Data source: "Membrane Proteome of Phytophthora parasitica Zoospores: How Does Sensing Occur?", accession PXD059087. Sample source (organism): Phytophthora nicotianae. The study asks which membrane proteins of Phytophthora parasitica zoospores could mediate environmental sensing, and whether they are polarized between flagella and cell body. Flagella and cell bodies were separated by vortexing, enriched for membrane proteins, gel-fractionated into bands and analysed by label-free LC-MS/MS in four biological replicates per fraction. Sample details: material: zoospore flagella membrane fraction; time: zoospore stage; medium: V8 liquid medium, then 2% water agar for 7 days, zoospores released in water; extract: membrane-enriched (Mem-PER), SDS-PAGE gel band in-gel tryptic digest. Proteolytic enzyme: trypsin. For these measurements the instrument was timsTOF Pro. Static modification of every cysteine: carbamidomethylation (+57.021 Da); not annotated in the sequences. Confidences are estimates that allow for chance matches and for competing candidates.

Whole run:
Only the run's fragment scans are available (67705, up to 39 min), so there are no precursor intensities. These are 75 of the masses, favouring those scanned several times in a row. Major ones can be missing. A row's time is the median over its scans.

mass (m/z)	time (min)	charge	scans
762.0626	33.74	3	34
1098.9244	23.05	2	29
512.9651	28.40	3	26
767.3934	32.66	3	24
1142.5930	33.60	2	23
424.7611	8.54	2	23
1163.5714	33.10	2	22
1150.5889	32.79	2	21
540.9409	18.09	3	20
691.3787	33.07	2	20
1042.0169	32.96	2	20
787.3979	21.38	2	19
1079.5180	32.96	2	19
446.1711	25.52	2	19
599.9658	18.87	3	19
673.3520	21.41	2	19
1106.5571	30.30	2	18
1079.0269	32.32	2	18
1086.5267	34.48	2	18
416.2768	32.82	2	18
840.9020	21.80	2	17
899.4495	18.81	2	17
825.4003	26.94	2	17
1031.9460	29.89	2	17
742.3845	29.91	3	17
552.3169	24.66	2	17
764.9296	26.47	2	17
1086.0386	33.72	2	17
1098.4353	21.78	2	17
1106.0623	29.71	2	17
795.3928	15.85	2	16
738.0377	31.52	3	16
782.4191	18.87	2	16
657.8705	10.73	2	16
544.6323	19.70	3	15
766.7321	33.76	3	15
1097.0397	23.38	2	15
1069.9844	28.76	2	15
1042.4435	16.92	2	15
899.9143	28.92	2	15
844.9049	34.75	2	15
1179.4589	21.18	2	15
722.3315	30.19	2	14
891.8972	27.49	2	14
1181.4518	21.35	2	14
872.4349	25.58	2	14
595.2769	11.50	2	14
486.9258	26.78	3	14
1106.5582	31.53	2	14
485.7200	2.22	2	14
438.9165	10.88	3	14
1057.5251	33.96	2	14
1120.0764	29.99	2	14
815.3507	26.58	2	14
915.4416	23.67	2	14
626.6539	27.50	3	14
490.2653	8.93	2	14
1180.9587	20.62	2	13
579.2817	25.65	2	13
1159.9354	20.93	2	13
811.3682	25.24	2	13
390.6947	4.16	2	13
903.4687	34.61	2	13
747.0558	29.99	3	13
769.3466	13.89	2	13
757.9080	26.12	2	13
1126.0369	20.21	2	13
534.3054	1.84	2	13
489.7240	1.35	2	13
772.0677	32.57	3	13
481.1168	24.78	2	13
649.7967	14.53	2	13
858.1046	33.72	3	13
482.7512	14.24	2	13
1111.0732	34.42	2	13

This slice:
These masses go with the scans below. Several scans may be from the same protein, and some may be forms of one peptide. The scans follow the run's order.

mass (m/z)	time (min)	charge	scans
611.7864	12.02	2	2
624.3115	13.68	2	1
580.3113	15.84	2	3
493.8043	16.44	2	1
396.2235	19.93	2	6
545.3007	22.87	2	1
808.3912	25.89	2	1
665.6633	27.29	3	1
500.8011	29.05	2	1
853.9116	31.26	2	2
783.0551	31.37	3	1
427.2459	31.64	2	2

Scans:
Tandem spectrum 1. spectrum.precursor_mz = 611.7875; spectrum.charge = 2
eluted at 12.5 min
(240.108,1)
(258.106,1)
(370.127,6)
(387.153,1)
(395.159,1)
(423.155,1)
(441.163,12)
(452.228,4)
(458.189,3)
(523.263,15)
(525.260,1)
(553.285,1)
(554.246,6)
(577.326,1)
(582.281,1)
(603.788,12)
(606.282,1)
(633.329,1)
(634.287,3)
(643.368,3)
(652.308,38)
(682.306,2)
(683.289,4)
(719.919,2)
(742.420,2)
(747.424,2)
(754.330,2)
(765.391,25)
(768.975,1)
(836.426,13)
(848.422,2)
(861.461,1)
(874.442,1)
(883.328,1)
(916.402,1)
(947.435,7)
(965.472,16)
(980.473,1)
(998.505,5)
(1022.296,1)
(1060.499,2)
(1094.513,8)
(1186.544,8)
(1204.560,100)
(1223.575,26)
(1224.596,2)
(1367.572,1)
Ions assigned: y(3)+ 452.228, y(4)+ 523.263, y(5)+ 652.308, y(6)+ 765.391, y(7)+ 836.426, y(8)+ 965.472, y(9)+ 1094.513, b(2)+ 258.106, b(3)+ 387.153, b(4)+ 458.189, b(3)-NH3+ 370.127, b(4)-NH3+ 441.163, b(5)-NH3+ 554.246, b(6)-H2O+ 682.306, b(6)-NH3+ 683.289, b(7)-NH3+ 754.330, b(8)-H2O+ 916.402
ID: QEEALEAYNR 0.99
Source protein: Uncharacterized protein (L916_07245, W2J5T4)

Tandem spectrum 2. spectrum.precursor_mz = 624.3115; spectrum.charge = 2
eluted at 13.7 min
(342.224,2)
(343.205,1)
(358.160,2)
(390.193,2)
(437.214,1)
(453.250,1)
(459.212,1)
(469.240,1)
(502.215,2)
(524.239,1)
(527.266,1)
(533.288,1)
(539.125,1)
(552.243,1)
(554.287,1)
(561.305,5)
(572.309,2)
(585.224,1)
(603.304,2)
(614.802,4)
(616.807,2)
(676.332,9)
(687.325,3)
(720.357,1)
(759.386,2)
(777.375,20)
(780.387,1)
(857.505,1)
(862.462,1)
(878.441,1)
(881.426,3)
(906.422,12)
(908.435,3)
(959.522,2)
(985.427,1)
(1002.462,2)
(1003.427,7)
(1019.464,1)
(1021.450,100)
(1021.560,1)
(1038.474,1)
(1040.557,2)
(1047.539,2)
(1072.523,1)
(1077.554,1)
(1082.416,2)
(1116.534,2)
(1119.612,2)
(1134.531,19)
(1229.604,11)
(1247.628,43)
Ions assigned: y(5)+ 561.305, y(6)+ 676.332, y(7)+ 777.375, y(8)+ 906.422, y(9)+ 1021.450, y(10)+ 1134.531, b(6)+ 687.325, b(9)+ 1002.462, y(9)-H2O+ 1003.427, y(9)-H2O++ 502.215, y(10)-H2O+ 1116.534, b(5)-H2O+ 554.287, internal IDET 459.212
ID: IIDETDSVEAR 0.99
Source protein: Metal transporter CNNM4 (AM587_10009322, A0A0W8CCB1)

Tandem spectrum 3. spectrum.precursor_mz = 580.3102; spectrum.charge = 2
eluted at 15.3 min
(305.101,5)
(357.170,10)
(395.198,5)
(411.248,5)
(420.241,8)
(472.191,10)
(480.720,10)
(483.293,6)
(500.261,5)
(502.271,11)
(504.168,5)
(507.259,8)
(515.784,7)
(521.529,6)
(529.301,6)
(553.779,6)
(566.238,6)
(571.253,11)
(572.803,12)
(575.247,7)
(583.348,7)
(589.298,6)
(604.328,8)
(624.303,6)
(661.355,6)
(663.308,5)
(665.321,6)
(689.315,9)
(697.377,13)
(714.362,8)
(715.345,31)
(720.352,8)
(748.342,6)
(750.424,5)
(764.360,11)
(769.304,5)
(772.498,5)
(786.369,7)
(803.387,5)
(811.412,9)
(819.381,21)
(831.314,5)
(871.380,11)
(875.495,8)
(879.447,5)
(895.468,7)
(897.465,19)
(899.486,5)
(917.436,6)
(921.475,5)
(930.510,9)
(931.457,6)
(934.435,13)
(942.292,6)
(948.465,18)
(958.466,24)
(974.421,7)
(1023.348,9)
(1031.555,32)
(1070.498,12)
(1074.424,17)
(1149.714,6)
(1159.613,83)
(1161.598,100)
Ions assigned: no assignments
ID: no reliable match

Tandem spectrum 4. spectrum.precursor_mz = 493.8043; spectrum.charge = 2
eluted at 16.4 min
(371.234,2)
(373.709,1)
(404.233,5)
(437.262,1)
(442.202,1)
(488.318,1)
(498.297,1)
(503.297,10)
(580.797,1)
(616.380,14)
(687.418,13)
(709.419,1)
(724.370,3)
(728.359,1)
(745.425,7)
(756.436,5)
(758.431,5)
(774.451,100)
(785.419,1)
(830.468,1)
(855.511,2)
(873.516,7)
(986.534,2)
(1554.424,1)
Ions assigned: y(3)+ 404.233, y(4)+ 503.297, y(5)+ 616.380, y(6)+ 687.418, y(7)+ 774.451, y(8)+ 873.516, y(8)++ 437.262, b(4)+ 371.234, y(7)-H2O+ 756.436, y(8)-H2O+ 855.511
ID: LVSAIVQTR 0.99
Source protein: MI domain-containing protein (L917_02862, W2LUU0)

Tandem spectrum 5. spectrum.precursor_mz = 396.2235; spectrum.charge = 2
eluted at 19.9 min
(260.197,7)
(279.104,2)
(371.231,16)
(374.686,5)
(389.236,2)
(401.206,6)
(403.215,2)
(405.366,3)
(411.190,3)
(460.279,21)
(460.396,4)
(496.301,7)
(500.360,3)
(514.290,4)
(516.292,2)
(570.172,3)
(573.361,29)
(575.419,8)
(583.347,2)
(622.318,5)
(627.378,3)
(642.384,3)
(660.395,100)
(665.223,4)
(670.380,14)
Ions assigned: y(2)+ 260.197, y(3)+ 389.236, y(4)+ 460.279, y(5)+ 573.361, y(6)+ 660.395, y(3)-H2O+ 371.231, y(6)-H2O+ 642.384, internal SLAE 401.206
ID: MSLAELK 0.99
Source protein: Uncharacterized protein (L916_07245, W2J5T4)

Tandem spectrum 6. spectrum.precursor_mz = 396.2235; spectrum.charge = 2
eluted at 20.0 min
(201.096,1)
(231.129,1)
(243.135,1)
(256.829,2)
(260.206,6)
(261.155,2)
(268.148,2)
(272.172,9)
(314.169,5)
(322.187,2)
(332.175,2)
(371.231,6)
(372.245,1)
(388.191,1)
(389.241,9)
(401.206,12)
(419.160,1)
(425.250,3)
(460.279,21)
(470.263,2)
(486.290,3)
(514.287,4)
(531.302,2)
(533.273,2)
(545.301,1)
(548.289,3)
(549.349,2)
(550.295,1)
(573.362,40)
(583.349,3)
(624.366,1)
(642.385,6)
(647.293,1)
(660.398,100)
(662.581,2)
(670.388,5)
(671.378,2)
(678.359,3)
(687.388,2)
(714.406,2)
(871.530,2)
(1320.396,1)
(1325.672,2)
The same precursor as scan 5 and at about the same time. Recurring here: scan 5's y(3)+, y(4)+, y(5)+ and y(6)+.
Ions assigned: y(3)+ 389.241, y(4)+ 460.279, y(5)+ 573.362, y(6)+ 660.398, y(3)-H2O+ 371.231, y(6)-H2O+ 642.385, y(6)-NH3++ 322.187, internal EL 243.135, internal LAE 314.169, internal SLAE 401.206
ID: MSLAELK 0.95
Source protein: Uncharacterized protein (L916_07245, W2J5T4)

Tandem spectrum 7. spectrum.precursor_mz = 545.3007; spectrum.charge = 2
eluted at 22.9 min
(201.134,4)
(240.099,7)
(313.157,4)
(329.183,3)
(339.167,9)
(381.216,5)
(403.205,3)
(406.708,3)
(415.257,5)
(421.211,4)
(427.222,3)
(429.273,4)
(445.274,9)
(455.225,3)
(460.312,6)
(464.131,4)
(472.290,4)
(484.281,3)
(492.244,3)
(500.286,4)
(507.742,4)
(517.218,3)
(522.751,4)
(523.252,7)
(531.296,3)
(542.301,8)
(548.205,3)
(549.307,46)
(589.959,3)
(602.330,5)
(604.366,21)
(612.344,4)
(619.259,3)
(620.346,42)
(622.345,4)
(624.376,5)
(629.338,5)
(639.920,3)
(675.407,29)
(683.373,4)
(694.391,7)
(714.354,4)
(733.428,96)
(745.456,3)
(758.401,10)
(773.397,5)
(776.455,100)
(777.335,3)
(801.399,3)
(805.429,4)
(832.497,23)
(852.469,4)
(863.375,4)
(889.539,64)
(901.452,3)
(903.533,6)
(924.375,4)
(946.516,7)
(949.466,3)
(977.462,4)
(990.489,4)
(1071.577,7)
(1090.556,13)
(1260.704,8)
Ions assigned: y(3)+ 381.216, y(5)+ 549.307, y(6)+ 620.346, y(7)+ 733.428, y(8)+ 832.497, y(9)+ 903.533, y(5)-H2O+ 531.296, y(6)-H2O+ 602.330, b(3)-H2O+ 240.099, b(4)-H2O+ 339.167
ID: EGAVLAPAFSK 0.99
Source protein: MI domain-containing protein (L917_02862, W2LUU0)

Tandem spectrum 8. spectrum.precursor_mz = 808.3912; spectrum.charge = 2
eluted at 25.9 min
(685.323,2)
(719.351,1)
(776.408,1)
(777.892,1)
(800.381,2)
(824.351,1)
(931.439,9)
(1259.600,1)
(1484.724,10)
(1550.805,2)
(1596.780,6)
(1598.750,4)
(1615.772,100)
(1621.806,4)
Ions assigned: y(7)+ 719.351, y(9)+ 931.439, y(12)+ 1259.600, y(14)+ 1484.724, b(6)+ 685.323
ID: MPQTNLPDDLADTGK 0.90
Source protein: MIR domain-containing protein (L916_05500, W2JCI2)

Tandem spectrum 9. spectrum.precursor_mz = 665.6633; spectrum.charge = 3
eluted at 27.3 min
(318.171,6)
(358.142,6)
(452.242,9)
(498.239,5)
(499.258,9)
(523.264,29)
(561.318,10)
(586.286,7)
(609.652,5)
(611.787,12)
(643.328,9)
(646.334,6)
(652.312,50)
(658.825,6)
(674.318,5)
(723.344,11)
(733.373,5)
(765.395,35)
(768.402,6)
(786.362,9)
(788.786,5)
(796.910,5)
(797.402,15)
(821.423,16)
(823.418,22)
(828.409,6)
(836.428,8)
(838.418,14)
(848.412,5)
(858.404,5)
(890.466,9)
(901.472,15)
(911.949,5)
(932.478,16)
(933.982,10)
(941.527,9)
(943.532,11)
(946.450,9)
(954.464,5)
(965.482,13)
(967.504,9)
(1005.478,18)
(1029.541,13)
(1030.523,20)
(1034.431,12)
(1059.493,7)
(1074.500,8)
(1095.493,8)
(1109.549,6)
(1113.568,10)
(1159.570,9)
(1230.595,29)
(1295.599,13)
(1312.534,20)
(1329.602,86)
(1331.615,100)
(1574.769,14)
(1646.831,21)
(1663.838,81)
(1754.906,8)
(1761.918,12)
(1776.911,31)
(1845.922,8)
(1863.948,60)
Relative to scan 1, the neutral mass is about 772.41 Da heavier. The peaks in common include that scan's y(4)+, y(5)+, y(6)+, y(7)+ and y(8)+. Shifted by that mass: scan 1's b(2)+ to 1030.523 (b(9)+ here), b(3)+ to 1159.570 (b(10)+ here), b(4)+ to 1230.595 (b(11)+ here).
Ions assigned: y(4)+ 523.264, y(5)+ 652.312, y(6)+ 765.395, y(7)+ 836.428, y(8)+ 965.482, y(10)++ 611.787, y(13)++ 796.910, y(14)+ 1663.838, y(15)+ 1776.911, y(16)+ 1863.948, y(16)++ 932.478, b(8)+ 901.472, b(9)+ 1030.523, b(10)+ 1159.570, b(11)+ 1230.595, y(13)-H2O+ 1574.769, y(14)-NH3+ 1646.831, y(14)-H2O++ 823.418, y(16)-H2O+ 1845.922
ID: MSLAELKQEEALEAYNR 0.90
Source protein: Uncharacterized protein (L916_07245, W2J5T4)

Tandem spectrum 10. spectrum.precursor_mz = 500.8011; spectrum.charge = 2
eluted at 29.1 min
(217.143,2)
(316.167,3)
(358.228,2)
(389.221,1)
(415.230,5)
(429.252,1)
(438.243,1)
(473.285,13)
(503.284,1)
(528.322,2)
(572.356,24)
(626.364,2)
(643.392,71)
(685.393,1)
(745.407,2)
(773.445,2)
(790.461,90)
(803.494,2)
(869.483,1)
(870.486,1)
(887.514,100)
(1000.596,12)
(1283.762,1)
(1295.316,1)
Ions assigned: y(4)+ 473.285, y(5)+ 572.356, y(6)+ 643.392, y(7)+ 790.461, y(8)+ 887.514, b(4)+ 429.252, b(5)+ 528.322, y(6)-NH3+ 626.364, y(8)-NH3+ 870.486, precursor+ 1000.596, internal PFA 316.167, internal FAVA 389.221
ID: IPFAVANLR 0.99
Source protein: Metal transporter CNNM4 (AM587_10009322, A0A0W8CCB1)

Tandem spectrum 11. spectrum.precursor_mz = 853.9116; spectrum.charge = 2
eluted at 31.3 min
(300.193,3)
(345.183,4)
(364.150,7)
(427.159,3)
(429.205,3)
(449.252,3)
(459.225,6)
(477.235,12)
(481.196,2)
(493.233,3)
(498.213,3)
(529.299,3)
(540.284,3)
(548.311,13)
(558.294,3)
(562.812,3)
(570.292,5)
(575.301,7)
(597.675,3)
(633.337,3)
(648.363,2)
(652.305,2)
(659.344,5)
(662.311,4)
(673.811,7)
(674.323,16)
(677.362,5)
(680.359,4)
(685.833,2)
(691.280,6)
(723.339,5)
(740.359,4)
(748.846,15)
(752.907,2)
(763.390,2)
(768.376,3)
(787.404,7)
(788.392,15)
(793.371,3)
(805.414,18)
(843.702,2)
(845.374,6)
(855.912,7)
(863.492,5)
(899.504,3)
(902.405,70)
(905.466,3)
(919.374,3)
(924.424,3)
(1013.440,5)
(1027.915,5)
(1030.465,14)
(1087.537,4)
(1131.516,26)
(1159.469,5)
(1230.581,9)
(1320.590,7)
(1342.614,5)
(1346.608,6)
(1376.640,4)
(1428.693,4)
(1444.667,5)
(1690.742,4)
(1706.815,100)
Ions assigned: y(4)+ 575.301, y(7)+ 902.405, y(8)+ 1030.465, y(9)+ 1131.516, y(10)+ 1230.581, b(3)+ 364.150, b(4)+ 477.235, b(6)+ 677.362, b(7)+ 805.414, b(12)+ 1346.608, y(8)-NH3+ 1013.440, b(4)-H2O+ 459.225, b(5)-H2O+ 558.294, b(6)-H2O+ 659.344, b(7)-H2O+ 787.404, b(7)-NH3+ 788.392, precursor+ 1706.815, internal SLV 300.193
ID: FESLVTQPDDVDWR 0.99
Source protein: Uncharacterized protein (L916_07245, W2J5T4)

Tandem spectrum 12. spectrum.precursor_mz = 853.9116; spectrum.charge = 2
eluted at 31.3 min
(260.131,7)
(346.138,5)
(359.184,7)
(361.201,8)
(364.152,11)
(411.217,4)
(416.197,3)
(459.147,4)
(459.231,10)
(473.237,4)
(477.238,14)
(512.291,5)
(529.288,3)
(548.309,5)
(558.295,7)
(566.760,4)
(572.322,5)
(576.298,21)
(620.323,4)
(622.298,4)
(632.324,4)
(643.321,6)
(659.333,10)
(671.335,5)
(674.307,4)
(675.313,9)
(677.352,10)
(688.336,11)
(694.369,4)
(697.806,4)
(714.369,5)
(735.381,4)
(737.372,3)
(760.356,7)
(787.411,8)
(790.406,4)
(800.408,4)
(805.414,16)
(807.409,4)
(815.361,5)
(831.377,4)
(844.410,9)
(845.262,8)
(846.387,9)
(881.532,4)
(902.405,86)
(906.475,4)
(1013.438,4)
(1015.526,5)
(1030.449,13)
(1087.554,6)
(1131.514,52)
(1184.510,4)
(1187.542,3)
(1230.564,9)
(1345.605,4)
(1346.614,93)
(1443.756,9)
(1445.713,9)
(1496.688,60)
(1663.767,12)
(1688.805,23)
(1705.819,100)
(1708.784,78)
The same precursor as scan 11 and at about the same time. Shared peaks include that scan's b(4)+, b(6)+, b(7)+, b(12)+, y(7)+, y(8)+, y(9)+ and y(10)+.
Ions assigned: y(2)+ 361.201, y(7)+ 902.405, y(8)+ 1030.449, y(9)+ 1131.514, y(10)+ 1230.564, b(3)+ 364.152, b(4)+ 477.238, b(5)+ 576.298, b(6)+ 677.352, b(7)+ 805.414, b(12)+ 1346.614, y(8)-NH3+ 1013.438, b(3)-H2O+ 346.138, b(4)-H2O+ 459.231, b(5)-H2O+ 558.295, b(6)-H2O+ 659.333, b(7)-H2O+ 787.411, a(5)+ 548.309
ID: FESLVTQPDDVDWR 0.90
Source protein: Uncharacterized protein (L916_07245, W2J5T4)

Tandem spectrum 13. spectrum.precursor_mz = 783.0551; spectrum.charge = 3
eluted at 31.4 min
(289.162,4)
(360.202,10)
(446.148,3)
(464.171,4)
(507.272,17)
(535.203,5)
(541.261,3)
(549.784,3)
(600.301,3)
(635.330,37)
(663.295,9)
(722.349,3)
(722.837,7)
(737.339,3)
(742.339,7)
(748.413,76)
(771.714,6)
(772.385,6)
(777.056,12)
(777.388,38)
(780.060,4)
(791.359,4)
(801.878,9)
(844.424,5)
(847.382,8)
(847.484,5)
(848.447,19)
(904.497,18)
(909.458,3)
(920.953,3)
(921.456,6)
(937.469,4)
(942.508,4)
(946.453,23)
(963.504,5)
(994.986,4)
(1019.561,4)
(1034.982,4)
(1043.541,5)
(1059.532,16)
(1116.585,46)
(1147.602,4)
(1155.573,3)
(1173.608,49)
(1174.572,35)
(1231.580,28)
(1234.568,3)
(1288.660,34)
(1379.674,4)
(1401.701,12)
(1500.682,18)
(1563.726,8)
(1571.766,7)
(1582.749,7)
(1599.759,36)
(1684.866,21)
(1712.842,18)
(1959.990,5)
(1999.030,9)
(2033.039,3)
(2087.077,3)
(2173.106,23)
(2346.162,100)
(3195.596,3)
Ions assigned: y(2)+ 289.162, y(3)+ 360.202, y(4)+ 507.272, y(5)+ 635.330, y(6)+ 748.413, y(7)+ 847.484, y(8)+ 904.497, y(10)+ 1116.585, y(11)+ 1173.608, y(13)+ 1401.701, y(16)+ 1684.866, y(18)++ 942.508, y(19)+ 1999.030, y(20)++ 1043.541, y(21)+ 2173.106, b(5)+ 464.171, b(6)+ 535.203, b(7)+ 663.295, b(9)+ 847.382, b(10)+ 946.453, b(11)+ 1059.532, b(12)+ 1174.572, b(13)+ 1231.580, b(16)+ 1500.682, b(17)+ 1599.759, b(18)+ 1712.842, b(19)++ 920.953, y(10)-H2O++ 549.784, y(11)-H2O+ 1155.573, b(5)-H2O+ 446.148, b(8)-H2O+ 742.339, b(17)-NH3+ 1582.749, a(17)+ 1571.766, precursor-H2O+++ 777.056, precursor-NH3+++ 777.388
ID: SSSSDAKPSVLDGPDGVLQFANR 0.99
Source protein: Uncharacterized protein (L916_07245, W2J5T4)

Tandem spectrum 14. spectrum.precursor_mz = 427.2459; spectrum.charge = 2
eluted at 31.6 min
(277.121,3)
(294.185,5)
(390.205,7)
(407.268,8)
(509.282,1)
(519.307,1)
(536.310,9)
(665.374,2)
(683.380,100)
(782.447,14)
Ions assigned: y(2)+ 294.185, y(3)+ 407.268, y(4)+ 536.310, y(5)+ 683.380, y(6)+ 782.447, y(5)-H2O+ 665.374, internal FE 277.121, internal FEL 390.205
ID: AVFELFK 0.99
Source protein: Metal transporter CNNM4 (AM587_10009322, A0A0W8CCB1)

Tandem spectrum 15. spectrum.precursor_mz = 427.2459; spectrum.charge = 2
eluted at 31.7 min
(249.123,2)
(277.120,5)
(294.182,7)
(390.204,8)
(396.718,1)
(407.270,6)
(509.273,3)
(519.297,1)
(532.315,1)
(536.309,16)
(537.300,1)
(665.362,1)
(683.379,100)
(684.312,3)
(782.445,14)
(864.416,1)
The same precursor as scan 14 and at about the same time. Shared peaks include that scan's y(2)+, y(3)+, y(4)+, y(5)+ and y(6)+.
Ions assigned: y(2)+ 294.182, y(3)+ 407.270, y(4)+ 536.309, y(5)+ 683.379, y(6)+ 782.445, y(5)-H2O+ 665.362, internal FE-CO 249.123, internal FE 277.120, internal FEL 390.204
ID: AVFELFK 0.99
Source protein: Metal transporter CNNM4 (AM587_10009322, A0A0W8CCB1)

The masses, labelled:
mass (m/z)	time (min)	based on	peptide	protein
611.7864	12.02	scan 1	QEEALEAYNR	Uncharacterized protein (W2J5T4)
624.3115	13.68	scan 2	IIDETDSVEAR	Metal transporter CNNM4 (A0A0W8CCB1)
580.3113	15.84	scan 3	unlabelled	-
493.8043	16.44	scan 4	LVSAIVQTR	MI domain-containing protein (W2LUU0)
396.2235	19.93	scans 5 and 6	MSLAELK	Uncharacterized protein (W2J5T4)
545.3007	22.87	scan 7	EGAVLAPAFSK	MI domain-containing protein (W2LUU0)
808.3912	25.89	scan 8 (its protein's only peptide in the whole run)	MPQTNLPDDLADTGK	MIR domain-containing protein (W2JCI2) (rests on one peptide)
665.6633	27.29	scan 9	MSLAELKQEEALEAYNR	Uncharacterized protein (W2J5T4)
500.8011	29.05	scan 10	IPFAVANLR	Metal transporter CNNM4 (A0A0W8CCB1)
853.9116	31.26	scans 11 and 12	FESLVTQPDDVDWR	Uncharacterized protein (W2J5T4)
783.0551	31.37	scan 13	SSSSDAKPSVLDGPDGVLQFANR	Uncharacterized protein (W2J5T4)
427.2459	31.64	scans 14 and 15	AVFELFK	Metal transporter CNNM4 (A0A0W8CCB1)

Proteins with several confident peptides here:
- Scans 1, 5, 6, 9, 11, 12 and 13: 5 peptides of Uncharacterized protein (L916_07245, W2J5T4). These scans cover residues 32-54, 183-199 and 273-286 of its 291 residues.
- Scans 2, 10, 14 and 15: 3 peptides of Metal transporter CNNM4 (AM587_10009322, A0A0W8CCB1). These scans cover residues 160-168, 359-365 and 922-932 of its 1539 residues.
- Scans 4 and 7: 2 peptides of MI domain-containing protein (L917_02862, W2LUU0). These scans cover residues 1360-1368 and 1384-1394 of its 1424 residues.